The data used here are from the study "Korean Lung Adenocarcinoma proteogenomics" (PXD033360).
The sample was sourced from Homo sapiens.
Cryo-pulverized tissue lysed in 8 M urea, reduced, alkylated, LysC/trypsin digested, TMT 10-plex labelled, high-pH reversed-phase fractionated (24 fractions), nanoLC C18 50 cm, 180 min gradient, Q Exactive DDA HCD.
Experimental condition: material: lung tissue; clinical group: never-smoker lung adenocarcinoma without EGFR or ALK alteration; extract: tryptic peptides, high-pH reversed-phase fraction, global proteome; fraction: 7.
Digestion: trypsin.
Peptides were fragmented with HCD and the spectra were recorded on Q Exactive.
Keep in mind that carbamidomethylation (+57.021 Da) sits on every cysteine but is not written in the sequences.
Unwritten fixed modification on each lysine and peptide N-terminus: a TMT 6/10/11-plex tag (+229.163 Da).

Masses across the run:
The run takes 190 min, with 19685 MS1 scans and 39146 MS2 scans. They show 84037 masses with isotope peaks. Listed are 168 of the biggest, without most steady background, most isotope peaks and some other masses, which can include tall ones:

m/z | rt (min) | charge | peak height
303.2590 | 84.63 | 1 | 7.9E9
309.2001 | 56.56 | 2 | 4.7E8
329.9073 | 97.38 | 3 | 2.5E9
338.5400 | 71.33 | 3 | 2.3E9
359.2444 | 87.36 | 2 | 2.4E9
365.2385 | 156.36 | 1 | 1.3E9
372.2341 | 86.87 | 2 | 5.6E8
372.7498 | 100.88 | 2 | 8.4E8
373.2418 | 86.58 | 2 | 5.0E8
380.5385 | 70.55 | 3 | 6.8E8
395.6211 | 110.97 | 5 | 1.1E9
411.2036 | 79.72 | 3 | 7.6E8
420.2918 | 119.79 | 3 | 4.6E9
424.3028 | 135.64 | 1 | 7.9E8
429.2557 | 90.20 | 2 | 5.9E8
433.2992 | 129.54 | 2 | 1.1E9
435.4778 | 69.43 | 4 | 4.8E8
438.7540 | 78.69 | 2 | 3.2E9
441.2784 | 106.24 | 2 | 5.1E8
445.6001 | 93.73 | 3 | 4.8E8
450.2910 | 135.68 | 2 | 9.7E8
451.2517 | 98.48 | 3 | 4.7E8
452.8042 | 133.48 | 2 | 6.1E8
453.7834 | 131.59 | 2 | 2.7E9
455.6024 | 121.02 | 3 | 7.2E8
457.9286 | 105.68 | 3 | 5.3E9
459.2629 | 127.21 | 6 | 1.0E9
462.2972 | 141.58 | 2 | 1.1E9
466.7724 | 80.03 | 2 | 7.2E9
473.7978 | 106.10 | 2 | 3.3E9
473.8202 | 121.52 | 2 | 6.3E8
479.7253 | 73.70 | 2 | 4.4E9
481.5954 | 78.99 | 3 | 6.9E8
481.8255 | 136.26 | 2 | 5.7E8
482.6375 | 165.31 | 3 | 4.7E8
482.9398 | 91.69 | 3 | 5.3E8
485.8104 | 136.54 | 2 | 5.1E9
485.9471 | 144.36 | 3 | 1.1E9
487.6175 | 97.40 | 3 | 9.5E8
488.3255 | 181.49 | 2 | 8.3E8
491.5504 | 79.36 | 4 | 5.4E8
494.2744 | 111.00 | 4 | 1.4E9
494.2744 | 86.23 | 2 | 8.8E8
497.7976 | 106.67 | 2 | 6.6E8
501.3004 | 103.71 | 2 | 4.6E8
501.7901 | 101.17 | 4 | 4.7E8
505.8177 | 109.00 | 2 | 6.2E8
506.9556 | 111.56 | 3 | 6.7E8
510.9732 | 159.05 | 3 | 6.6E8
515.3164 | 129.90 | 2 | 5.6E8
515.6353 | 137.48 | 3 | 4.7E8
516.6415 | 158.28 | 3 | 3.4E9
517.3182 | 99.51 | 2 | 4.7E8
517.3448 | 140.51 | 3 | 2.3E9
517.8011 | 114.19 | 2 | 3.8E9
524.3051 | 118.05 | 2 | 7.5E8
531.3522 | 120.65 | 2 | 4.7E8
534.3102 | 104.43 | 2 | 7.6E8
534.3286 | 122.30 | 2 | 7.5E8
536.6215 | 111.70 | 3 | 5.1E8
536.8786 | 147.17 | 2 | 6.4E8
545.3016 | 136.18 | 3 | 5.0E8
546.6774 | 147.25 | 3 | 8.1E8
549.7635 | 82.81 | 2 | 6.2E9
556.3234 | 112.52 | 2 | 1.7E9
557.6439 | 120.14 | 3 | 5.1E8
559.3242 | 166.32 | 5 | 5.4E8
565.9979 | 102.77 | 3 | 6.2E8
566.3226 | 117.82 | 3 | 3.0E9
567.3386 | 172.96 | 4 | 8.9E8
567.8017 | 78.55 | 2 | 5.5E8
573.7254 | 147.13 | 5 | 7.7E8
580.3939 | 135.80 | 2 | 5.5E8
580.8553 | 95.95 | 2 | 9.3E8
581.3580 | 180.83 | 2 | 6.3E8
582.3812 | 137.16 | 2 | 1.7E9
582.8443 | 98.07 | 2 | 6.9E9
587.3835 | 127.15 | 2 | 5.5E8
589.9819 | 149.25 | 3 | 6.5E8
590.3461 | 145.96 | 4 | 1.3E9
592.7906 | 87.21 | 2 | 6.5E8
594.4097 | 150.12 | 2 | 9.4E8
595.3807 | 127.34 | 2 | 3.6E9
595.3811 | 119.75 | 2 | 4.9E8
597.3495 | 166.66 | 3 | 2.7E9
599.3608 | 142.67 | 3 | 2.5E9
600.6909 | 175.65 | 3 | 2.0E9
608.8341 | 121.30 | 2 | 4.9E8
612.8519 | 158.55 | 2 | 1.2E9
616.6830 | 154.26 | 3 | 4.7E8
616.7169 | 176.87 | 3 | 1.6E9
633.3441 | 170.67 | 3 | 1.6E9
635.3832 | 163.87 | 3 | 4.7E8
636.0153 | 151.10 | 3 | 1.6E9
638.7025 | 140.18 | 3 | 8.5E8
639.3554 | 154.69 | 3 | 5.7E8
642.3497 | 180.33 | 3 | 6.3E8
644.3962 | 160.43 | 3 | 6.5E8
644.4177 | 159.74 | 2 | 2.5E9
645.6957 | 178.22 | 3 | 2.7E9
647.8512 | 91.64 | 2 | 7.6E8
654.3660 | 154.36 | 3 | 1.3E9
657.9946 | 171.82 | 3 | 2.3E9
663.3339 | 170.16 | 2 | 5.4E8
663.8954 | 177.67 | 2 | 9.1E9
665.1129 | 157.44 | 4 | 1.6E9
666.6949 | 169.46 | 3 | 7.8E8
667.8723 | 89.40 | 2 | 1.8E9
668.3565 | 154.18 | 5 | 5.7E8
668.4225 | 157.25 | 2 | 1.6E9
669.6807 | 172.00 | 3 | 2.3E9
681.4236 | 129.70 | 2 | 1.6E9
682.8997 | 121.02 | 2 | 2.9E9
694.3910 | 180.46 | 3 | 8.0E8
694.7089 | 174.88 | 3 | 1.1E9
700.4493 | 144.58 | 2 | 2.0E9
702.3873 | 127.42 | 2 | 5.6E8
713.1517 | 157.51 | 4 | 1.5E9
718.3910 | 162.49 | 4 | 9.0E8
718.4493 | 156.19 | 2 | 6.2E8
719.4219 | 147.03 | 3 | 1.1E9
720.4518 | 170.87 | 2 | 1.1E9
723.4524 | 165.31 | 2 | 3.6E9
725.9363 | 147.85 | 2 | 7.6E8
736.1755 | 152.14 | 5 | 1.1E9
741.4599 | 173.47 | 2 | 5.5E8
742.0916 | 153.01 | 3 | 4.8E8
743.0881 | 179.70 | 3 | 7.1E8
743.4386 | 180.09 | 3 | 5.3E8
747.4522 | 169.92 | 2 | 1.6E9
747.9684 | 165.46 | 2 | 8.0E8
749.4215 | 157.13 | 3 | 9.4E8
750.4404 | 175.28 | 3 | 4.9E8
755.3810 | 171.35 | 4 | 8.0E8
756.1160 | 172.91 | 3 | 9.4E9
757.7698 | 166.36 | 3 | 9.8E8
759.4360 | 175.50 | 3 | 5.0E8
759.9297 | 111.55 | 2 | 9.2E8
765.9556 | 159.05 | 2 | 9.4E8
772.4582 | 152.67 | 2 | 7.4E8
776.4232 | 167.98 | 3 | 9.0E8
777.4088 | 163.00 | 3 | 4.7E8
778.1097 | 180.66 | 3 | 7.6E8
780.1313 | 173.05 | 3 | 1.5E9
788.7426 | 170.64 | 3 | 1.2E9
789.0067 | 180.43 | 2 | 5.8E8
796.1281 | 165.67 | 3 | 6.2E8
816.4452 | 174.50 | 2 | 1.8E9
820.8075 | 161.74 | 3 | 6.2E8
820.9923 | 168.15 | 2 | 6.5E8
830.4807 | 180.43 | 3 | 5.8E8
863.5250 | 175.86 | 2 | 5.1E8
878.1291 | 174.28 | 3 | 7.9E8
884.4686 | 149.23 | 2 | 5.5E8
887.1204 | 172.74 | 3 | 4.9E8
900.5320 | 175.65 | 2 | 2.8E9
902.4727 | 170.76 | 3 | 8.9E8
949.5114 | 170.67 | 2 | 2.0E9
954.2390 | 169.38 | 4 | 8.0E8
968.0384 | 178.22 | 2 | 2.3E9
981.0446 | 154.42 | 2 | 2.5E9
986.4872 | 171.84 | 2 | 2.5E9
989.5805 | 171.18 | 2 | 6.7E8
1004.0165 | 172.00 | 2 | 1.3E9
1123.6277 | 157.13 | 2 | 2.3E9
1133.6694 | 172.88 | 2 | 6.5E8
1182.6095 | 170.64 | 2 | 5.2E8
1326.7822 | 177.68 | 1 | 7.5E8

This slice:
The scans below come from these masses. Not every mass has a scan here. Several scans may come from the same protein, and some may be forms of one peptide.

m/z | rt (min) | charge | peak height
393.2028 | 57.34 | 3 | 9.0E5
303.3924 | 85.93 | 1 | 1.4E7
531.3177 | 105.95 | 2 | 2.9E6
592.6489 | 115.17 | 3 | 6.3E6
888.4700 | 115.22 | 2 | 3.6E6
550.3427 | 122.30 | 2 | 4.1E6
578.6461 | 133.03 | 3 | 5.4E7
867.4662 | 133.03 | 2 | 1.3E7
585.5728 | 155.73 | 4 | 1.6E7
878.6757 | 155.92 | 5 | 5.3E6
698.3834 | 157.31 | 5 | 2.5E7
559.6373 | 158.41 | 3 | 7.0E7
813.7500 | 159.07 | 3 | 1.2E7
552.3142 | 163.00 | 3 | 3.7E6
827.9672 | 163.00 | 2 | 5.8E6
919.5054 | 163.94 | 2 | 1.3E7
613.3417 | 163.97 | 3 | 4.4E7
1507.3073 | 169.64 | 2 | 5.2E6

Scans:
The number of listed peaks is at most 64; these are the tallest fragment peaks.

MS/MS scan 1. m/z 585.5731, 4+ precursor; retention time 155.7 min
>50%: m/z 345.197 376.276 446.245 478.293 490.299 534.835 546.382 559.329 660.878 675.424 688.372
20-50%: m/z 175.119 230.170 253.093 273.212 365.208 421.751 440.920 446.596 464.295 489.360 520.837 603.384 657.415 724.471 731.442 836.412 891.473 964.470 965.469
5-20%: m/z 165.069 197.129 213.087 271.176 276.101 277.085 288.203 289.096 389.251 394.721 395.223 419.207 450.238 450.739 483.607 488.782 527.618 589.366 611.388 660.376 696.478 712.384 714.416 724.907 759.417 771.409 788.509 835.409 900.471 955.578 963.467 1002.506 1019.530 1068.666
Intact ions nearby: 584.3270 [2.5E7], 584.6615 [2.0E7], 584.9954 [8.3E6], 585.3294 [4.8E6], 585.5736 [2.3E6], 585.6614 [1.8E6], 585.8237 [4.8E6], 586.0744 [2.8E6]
Leading candidate: DLRDLLLHDQCQITTLR, 0.99
Protein: NLR family member X1 (NLRX1, Q86UT6)
What each peak is:
y1 +R	175.12
y2 +L	288.20
y3 +T	389.25
y4 +T	490.30
y5 +I	603.38
y6 +Q	731.44
y7 +C	891.47
y8 +Q	1019.53
b1 +D	345.20
b4++ +LRD	365.21
b5++ +L	421.75
b6 +L	955.58
b6++	478.29
b7 +L	1068.67
b7++	534.84
b9++ +HD	660.88
b9+++	440.92
b10++ +Q	724.91
b10+++	483.61
y2-NH3	271.18
y6-NH3	714.42
y8-NH3	1002.51
b4-NH3	712.38
int HD	253.09
int QC	289.10
intact tag	230.17
Likely interfering peptide: TDLEM[Oxidation]QIEGLK, charge 3, m/z 584.33; its peaks: y1 376.28, b2 446.25, y2 489.36, y3 546.38, b3 559.33, y4 675.42, b4 688.37, y5 788.51, b5 835.41, b6 963.47

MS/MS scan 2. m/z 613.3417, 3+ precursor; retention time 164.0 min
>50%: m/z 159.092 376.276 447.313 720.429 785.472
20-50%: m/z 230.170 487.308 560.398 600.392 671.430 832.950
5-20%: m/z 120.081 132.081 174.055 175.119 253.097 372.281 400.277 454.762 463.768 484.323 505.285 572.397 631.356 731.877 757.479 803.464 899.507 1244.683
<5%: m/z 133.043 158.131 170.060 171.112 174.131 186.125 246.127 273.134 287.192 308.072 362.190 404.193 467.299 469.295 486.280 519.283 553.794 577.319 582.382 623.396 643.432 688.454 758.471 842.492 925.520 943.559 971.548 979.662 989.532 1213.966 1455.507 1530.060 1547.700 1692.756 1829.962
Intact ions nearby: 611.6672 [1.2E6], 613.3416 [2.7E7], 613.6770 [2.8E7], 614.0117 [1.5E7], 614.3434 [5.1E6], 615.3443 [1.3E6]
Leading candidate: GISLANWM[Oxidation]CLAK, 0.99
Protein: Lysozyme C (LYZ, P61626)
What each peak is:
y1 +K	376.28
y2 +A	447.31
y3 +L	560.40
y4 +C	720.43
b1 +G	287.19
b2 +I	400.28
b3 +S	487.31
b4 +L	600.39
b5 +A	671.43
b6 +N	785.47
b7 +W	971.55
y5-CH4SO	803.46
b3-H2O	469.30
b4-H2O	582.38
a2	372.28
a4	572.40
a5	643.43
a6	757.48
a7	943.56
int M[Oxidation]C	308.07
immonium C(cam)	133.04
immonium W	159.09
intact tag	230.17

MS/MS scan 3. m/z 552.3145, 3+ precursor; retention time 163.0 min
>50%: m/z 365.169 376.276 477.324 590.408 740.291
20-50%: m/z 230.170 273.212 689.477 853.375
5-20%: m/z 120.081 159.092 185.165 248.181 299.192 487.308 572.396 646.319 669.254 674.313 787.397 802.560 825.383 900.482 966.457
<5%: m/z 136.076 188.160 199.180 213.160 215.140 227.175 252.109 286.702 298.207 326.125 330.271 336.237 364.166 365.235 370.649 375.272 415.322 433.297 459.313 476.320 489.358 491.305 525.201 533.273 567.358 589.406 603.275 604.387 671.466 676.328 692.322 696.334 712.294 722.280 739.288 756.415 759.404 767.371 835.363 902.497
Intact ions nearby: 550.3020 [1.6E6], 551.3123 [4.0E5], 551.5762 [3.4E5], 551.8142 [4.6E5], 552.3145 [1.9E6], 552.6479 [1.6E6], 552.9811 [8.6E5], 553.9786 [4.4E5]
Leading candidate: EDSEYLVTLK, 0.98
Protein: Microtubule cross-linking factor 1 (MTCL1, Q9Y4B5)
What each peak is:
y1 +K	376.28
y2 +L	489.36
y3 +T	590.41
y4 +V	689.48
y5 +L	802.56
b5	853.38
b6 +L	966.46
y3-H2O	572.40
y3-H2O++	286.70
y4-H2O	671.47
y4-H2O++	336.24
b5-H2O	835.36
a3	533.27
a5	825.38
immonium Y	136.08
intact tag	230.17

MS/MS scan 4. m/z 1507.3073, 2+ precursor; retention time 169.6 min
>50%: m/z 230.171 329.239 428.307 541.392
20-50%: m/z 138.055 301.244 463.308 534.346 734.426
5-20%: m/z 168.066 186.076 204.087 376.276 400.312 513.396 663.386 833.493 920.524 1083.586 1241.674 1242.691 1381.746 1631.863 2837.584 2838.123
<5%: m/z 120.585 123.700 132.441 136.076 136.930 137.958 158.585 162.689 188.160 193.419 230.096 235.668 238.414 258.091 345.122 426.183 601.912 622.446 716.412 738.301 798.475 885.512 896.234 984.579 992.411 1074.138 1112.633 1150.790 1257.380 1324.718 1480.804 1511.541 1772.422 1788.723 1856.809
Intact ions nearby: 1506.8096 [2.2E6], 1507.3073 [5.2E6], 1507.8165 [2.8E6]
Leading candidate: VVLPCSVQEYQVGQLYSVAEASK with an M+1 precursor, 0.99
Protein: Phosphatidylinositol transfer protein beta isoform (PITPNB, P48739)
What each peak is:
y1 +K	376.28
y2 +S	463.31
y3 +A	534.35
y4 +E	663.39
y5 +A	734.43
y6 +V	833.49
y7 +S	920.52
y8 +Y	1083.59
y10 +QL	1324.72
y11 +G	1381.75
b1 +V	329.24
b2 +V	428.31
b3 +L	541.39
b5 +PC	798.48
b6 +S	885.51
b7 +V	984.58
b8 +Q	1112.63
b9 +E	1241.67
b12 +YQV	1631.86
y5-H2O	716.41
a1	301.24
a2	400.31
a3	513.40
int PC-CO	230.10
int PC	258.09
int PCS	345.12
immonium Y	136.08
intact tag	230.17

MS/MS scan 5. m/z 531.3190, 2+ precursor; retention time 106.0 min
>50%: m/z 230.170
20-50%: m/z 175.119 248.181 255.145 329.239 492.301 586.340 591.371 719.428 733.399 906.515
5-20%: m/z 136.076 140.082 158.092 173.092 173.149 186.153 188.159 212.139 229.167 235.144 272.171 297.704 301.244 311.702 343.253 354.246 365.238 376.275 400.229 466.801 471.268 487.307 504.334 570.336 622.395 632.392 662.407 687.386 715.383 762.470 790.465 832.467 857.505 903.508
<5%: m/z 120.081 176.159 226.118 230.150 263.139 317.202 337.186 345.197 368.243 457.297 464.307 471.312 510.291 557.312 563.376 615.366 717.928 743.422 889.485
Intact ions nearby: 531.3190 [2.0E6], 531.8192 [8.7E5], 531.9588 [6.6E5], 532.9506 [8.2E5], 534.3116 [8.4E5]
Leading candidate: VYVAGAPR, 0.99
Protein: Integrin alpha-11 (ITGA11, Q9UKX5)
What each peak is:
y1 +R	175.12
y2 +P	272.17
y4 +GA	400.23
y5 +A	471.27
y6 +V	570.34
y7 +Y	733.40
b1 +V	329.24
b2 +Y	492.30
b3 +V	591.37
b4 +A	662.41
b5 +G	719.43
b6 +A	790.47
y1-NH3	158.09
y2-NH3	255.15
a1	301.24
a2	464.31
a3	563.38
a6	762.47
int GAP	226.12
immonium Y	136.08
intact tag	230.17

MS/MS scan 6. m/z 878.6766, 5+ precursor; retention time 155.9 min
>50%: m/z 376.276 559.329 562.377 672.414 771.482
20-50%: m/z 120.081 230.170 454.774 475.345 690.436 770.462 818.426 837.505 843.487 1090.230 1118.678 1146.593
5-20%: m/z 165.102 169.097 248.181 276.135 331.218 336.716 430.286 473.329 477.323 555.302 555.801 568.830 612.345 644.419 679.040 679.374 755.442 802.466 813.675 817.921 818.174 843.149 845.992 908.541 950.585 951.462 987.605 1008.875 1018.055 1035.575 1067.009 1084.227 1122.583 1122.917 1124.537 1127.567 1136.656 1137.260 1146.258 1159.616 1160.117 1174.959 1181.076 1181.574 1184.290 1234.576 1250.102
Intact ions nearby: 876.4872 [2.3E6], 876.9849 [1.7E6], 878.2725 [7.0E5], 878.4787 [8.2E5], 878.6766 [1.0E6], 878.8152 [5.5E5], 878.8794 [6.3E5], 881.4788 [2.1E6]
Leading candidate: TVEIVHIDIADRSQVEPADYKADEDPALFQSVK with an M+3 precursor, 0.99
Protein: Phosphatidylinositol transfer protein beta isoform (PITPNB, P48739)
What each peak is:
y1 +K	376.28
y2 +V	475.35
y3 +S	562.38
y4 +Q	690.44
y5 +F	837.51
y6 +L	950.59
y8 +PA	1118.68
b1 +T	331.22
b2 +V	430.29
b3 +E	559.33
b4 +I	672.41
b5 +V	771.48
b6 +H	908.54
b6++	454.77
b8 +ID	1136.66
b8++	568.83
b16++	1018.06
b16+++	679.04
b19++ +PAD	1159.62
b23+++	1008.88
b25+++ +ED	1090.23
b26+++ +P	1122.58
b27+++ +A	1146.26
y4-H2O++	336.72
a4	644.42
int PA	169.10
int FQ	276.14
immonium F	120.08
intact tag	230.17
b16+++ M+1	679.37
b26+++ M+1	1122.92
b27+++ M+1	1146.59
b19++ M+1	1160.12

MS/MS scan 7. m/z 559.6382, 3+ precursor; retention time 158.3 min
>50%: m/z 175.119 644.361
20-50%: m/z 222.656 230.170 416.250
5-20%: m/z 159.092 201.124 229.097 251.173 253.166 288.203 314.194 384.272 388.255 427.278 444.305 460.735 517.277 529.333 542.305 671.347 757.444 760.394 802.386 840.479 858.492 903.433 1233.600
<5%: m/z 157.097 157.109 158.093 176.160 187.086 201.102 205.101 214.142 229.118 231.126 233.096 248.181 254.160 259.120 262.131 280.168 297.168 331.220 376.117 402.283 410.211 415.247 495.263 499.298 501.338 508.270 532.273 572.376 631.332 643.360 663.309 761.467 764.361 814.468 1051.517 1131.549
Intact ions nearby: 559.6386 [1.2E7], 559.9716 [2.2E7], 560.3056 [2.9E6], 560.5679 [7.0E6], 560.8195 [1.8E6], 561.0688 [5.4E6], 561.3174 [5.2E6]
Leading candidate: WIDLTMEDIRR, 0.99
Protein: Phosphatidylinositol transfer protein beta isoform (PITPNB, P48739)
What each peak is:
y1 +R	175.12
y2 +R	331.22
y3 +I	444.31
y3++	222.66
y4++ +D	280.17
y6++ +ME	410.21
y7++ +T	460.74
y8++ +L	517.28
y10++ +ID	631.33
b1 +W	416.25
b2 +I	529.33
b3 +D	644.36
b4 +L	757.44
b5 +T	858.49
b8 +MED	1233.60
y1-H2O	157.11
y1-NH3	158.09
y2-NH3	314.19
y3-NH3	427.28
y3-NH3++	214.14
y4-NH3	542.31
y5-NH3	671.35
y6-NH3	802.39
y7-NH3	903.43
y8-H2O++	508.27
y9-NH3	1131.55
b5-H2O	840.48
a1	388.26
a2	501.34
int ID-CO	201.12
int TM-CO	205.10
int ID	229.12
int TM	233.10
int MED	376.12
immonium W	159.09
intact tag	230.17

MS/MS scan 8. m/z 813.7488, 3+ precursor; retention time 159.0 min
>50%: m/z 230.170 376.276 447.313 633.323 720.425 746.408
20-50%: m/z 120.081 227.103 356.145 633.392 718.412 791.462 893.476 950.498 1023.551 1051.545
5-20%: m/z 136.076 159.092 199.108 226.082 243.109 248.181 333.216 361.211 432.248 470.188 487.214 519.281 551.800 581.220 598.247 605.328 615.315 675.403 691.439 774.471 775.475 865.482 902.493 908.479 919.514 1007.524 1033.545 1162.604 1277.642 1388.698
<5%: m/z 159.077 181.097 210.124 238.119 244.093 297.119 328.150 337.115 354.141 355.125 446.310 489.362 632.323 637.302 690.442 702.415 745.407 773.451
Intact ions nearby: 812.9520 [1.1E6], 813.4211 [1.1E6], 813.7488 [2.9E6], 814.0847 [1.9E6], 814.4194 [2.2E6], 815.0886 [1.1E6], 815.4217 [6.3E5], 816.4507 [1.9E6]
Leading candidate: MASNIFGTPEENQASWAK, 0.99
Protein: Jupiter microtubule associated homolog 1 (JPT1, Q9UK76)
What each peak is:
y1 +K	376.28
y2 +A	447.31
y3 +W	633.39
y4 +S	720.43
y5 +A	791.46
y6 +Q	919.51
y8 +EN	1162.60
y10 +PE	1388.70
b1 +M	361.21
b2 +A	432.25
b3 +S	519.28
b4 +N	633.32
b5 +I	746.41
b6 +F	893.48
b7 +G	950.50
b8 +T	1051.55
b10 +PE	1277.64
y4-H2O	702.42
y5-H2O	773.45
y6-NH3	902.49
b4-H2O	615.32
a1	333.22
a4	605.33
a5	718.41
a6	865.48
a8	1023.55
int AS	159.08
int TP-H2O	181.10
int TP	199.11
int EN-H2O	226.08
int PE	227.10
int NQ	243.11
int EN	244.09
int TPE	328.15
int PEE	356.15
int PEEN	470.19
int PEENQ	598.25
immonium F	120.08
immonium W	159.09
intact tag	230.17

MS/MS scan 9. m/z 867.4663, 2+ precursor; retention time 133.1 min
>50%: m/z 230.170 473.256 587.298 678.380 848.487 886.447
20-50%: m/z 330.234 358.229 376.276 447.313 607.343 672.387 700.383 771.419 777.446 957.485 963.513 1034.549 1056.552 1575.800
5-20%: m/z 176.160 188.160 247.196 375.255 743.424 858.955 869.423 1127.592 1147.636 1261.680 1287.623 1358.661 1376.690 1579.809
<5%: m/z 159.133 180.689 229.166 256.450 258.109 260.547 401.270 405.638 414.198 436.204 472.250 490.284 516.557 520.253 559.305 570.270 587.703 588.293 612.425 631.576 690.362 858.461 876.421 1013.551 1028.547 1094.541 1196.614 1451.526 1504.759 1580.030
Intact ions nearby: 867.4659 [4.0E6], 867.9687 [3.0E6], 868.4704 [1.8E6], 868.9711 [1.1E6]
Leading candidate: QDNIADAVACAK, 0.99
Protein: Lysozyme C (LYZ, P61626)
What each peak is:
y1 +K	376.28
y2 +A	447.31
y3 +C	607.34
y4 +A	678.38
y5 +V	777.45
y6 +A	848.49
y7 +D	963.51
y8 +A	1034.55
y9 +I	1147.64
y10 +N	1261.68
b1 +Q	358.23
b2 +D	473.26
b3 +N	587.30
b4 +I	700.38
b5 +A	771.42
b6 +D	886.45
b7 +A	957.49
b8 +V	1056.55
b9 +A	1127.59
b10 +C	1287.62
b11 +A	1358.66
b3-NH3	570.27
b6-NH3	869.42
a1	330.23
a3	559.31
a4	672.39
a5	743.42
prec-H2O++	858.46
prec-NH3++	858.96
int ADA	258.11
int DNIA	414.20
intact tag	230.17

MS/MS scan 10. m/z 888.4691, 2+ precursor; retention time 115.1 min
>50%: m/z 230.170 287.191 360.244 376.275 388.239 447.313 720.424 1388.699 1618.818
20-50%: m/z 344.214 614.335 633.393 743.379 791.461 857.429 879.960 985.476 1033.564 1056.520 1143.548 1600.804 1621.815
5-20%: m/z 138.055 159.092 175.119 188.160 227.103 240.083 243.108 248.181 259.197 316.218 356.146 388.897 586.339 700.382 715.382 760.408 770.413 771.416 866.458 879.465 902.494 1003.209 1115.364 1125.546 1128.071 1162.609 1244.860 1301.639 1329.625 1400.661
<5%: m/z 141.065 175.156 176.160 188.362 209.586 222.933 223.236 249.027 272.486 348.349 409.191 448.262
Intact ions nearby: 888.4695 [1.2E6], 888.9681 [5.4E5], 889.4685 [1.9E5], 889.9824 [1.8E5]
Relative to scan 8, this peptide measures about 663.30 Da lighter. Shared peaks include that scan's y1, y2, y3, y4, y5, y8 and y10. Shifted by that mass: that scan's b7 to 287.19 (b1 here), b8 to 388.24 (b2 here), b10 to 614.34 (b4 here).
Leading candidate: GTPEENQASWAK, 0.99
Protein: Jupiter microtubule associated homolog 1 (JPT1, Q9UK76)
What each peak is:
y1 +K	376.28
y2 +A	447.31
y3 +W	633.39
y4 +S	720.42
y5 +A	791.46
y7 +NQ	1033.56
y8 +E	1162.61
y10 +PE	1388.70
b1 +G	287.19
b2 +T	388.24
b4 +PE	614.34
b5 +E	743.38
b6 +N	857.43
b7 +Q	985.48
b8 +A	1056.52
b9 +S	1143.55
b10 +W	1329.63
b11 +A	1400.66
y6-NH3	902.49
b9-H2O	1125.55
a1	259.20
a2	360.24
a4	586.34
a5	715.38
a10	1301.64
prec-H2O++	879.47
prec-NH3++	879.96
int PE	227.10
int NQ	243.11
int PEE	356.15
immonium W	159.09
intact tag	230.17

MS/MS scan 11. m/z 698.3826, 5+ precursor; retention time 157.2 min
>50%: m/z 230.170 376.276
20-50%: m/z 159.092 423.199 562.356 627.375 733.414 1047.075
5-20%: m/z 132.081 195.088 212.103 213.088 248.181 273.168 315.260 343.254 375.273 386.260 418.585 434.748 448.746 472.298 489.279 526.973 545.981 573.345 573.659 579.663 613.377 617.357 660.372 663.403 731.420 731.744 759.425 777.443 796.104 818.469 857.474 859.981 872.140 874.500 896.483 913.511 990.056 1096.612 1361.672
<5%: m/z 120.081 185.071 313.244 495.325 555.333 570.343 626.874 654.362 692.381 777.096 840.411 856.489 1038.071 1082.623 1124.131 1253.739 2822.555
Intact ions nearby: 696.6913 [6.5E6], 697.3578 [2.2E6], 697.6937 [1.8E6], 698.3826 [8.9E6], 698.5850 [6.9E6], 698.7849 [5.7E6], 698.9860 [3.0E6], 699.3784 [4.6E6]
Leading candidate: IETWHKPDLGTLENVHGLDPNTWK, 0.99
Protein: Phosphatidylinositol transfer protein beta isoform (PITPNB, P48739)
What each peak is:
y1 +K	376.28
y2 +W	562.36
y3 +T	663.40
y4 +N	777.44
y5 +P	874.50
b1 +I	343.25
b2 +E	472.30
b3 +T	573.35
b4 +W	759.43
b5 +H	896.48
b5++	448.75
b6 +K	1253.74
b6++	627.38
b6+++	418.59
b8++ +PD	733.41
b8+++	489.28
b9+++ +L	526.97
b10++ +G	818.47
b10+++	545.98
b11+++ +T	579.66
b12+++ +L	617.36
b13++ +E	990.06
b13+++	660.37
b14++ +N	1047.08
b15++ +V	1096.61
b16+++ +H	777.10
b17+++ +G	796.10
b19+++ +LD	872.14
y2-NH3++	273.17
y5-H2O	856.49
y5-NH3	857.47
b3-H2O	555.33
b11-H2O++	859.98
b14-H2O++	1038.07
a1	315.26
int HG	195.09
int PN	212.10
int PD	213.09
int HGLD	423.20
int HK	495.33
int KPD	570.34
immonium W	159.09
intact tag	230.17

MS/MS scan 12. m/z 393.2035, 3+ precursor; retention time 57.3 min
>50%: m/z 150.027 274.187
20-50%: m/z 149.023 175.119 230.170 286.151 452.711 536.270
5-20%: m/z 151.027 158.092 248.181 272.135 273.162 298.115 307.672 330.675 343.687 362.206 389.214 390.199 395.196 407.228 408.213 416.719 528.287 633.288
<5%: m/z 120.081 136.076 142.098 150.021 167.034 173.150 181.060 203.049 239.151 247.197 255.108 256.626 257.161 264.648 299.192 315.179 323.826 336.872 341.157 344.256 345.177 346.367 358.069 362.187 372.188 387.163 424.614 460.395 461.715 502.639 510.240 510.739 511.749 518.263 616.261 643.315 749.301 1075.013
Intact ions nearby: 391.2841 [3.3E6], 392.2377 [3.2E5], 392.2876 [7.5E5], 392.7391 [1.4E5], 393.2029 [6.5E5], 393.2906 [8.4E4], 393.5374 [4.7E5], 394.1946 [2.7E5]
Leading candidate: CQN[Deamidated]RDVR, 0.99
Protein: Lysozyme C (LYZ, P61626)
What each peak is:
y1 +R	175.12
y2 +V	274.19
y3 +D	389.21
y4++ +R	273.16
y5++ +N[Deamidated]	330.68
b1 +C	390.20
b2 +Q	518.26
b3 +N[Deamidated]	633.29
b4++ +R	395.20
b5++ +D	452.71
y1-NH3	158.09
y2-NH3	257.16
y3-NH3	372.19
y4-NH3	528.29
y4-NH3++	264.65
y5-NH3	643.32
b3-NH3	616.26
a1	362.21
int N[Deamidated]R	272.14
int N[Deamidated]RD	387.16
intact tag	230.17

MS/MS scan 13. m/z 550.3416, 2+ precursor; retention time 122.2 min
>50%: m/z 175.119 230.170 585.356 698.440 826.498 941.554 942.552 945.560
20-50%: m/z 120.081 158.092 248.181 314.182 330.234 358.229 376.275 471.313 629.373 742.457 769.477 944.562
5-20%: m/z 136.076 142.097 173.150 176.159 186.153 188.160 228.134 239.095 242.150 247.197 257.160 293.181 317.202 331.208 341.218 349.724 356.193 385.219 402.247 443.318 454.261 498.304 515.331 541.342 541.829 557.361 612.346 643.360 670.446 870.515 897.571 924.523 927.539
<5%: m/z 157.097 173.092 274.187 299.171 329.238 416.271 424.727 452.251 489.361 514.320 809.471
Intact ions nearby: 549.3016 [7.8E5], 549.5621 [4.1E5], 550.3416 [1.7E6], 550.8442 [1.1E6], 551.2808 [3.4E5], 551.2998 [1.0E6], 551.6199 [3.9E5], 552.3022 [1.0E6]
Leading candidate: QLNLAGVR, 0.99
Protein: NLR family member X1 (NLRX1, Q86UT6)
What each peak is:
y1 +R	175.12
y2 +V	274.19
y3 +G	331.21
y4 +A	402.25
y5 +L	515.33
y6 +N	629.37
y7 +L	742.46
b1 +Q	358.23
b2 +L	471.31
b3 +N	585.36
b4 +L	698.44
b5 +A	769.48
b6 +G	826.50
y1-NH3	158.09
y2-NH3	257.16
y3-NH3	314.18
y4-NH3	385.22
y5-NH3	498.30
y6-NH3	612.35
b6-NH3	809.47
a1	330.23
a2	443.32
a3	557.36
a4	670.45
prec-H2O++	541.34
prec-NH3++	541.83
int GV	157.10
int LN	228.13
int LAG	242.15
int NLA	299.17
int LNL	341.22
int NLAG	356.19
intact tag	230.17

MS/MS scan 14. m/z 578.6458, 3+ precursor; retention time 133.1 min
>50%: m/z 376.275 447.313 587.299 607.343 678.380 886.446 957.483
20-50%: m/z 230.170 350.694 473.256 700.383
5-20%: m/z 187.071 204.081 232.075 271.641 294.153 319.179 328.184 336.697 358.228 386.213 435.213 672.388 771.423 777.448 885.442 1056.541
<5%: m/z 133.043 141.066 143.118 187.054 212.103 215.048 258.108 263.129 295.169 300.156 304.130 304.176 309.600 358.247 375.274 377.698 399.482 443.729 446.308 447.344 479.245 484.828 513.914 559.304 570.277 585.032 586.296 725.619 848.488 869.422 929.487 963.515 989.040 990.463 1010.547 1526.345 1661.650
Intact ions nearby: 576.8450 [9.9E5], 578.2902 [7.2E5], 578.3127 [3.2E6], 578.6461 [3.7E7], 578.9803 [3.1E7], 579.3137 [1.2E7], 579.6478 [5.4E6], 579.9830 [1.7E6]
Same neutral mass as scan 9, in a different charge state and at about the same time. Shared peaks include scan 9's b7, y1, y2, y3, y4, y5, y6 and y7.
Leading candidate: QDNIADAVACAK, 0.99
Protein: Lysozyme C (LYZ, P61626)
What each peak is:
y1 +K	376.28
y2 +A	447.31
y3 +C	607.34
y3++	304.18
y4 +A	678.38
y5 +V	777.45
y6 +A	848.49
y7 +D	963.52
b1 +Q	358.23
b2 +D	473.26
b3 +N	587.30
b4 +I	700.38
b5 +A	771.42
b6 +D	886.45
b7 +A	957.48
b3-NH3	570.28
b6-NH3	869.42
a3	559.30
a4	672.39
a7	929.49
int AD	187.07
int AC-CO	204.08
int AC	232.08
int ADA	258.11
int IAD	300.16
immonium C(cam)	133.04
intact tag	230.17

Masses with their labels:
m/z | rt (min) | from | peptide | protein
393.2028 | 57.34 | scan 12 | CQN[Deamidated]RDVR | LYZ
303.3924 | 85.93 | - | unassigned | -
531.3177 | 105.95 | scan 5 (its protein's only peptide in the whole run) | VYVAGAPR | ITGA11 (rests on one peptide)
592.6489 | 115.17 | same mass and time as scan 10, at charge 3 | GTPEENQASWAK | JPT1
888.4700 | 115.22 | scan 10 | GTPEENQASWAK | JPT1
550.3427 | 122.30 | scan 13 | QLNLAGVR | NLRX1
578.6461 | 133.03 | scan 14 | QDNIADAVACAK | LYZ
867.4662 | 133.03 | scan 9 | QDNIADAVACAK | LYZ
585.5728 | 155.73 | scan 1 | DLRDLLLHDQCQITTLR | NLRX1
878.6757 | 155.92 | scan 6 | TVEIVHIDIADRSQVEPADYKADEDPALFQSVK with an M+3 precursor | PITPNB
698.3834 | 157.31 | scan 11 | IETWHKPDLGTLENVHGLDPNTWK | PITPNB
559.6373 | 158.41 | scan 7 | WIDLTMEDIRR | PITPNB
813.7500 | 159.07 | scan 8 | MASNIFGTPEENQASWAK | JPT1
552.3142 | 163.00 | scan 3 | EDSEYLVTLK | MTCL1
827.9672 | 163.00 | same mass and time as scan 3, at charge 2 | EDSEYLVTLK | MTCL1
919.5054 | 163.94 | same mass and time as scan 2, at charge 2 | GISLANWM[Oxidation]CLAK | LYZ
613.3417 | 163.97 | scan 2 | GISLANWM[Oxidation]CLAK | LYZ
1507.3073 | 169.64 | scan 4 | VVLPCSVQEYQVGQLYSVAEASK with an M+1 precursor | PITPNB

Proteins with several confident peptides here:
- Scans 1 and 13: 2 peptides of NLR family member X1 (NLRX1, Q86UT6). These scans cover residues 700-707 and 769-785 of its 975 residues.
- Scans 2, 9, 12 and 14: 3 peptides of Lysozyme C (LYZ, P61626). These scans cover residues 40-51, 104-115 and 134-140 of its 148 residues.
- Scans 4, 6, 7 and 11: 4 peptides of Phosphatidylinositol transfer protein beta isoform (PITPNB, P48739). These scans cover residues 9-31, 111-167 and 235-245 of its 271 residues.
- Scans 8 and 10: 2 peptides of Jupiter microtubule associated homolog 1 (JPT1, Q9UK76). These scans cover residues 47-64 of its 154 residues.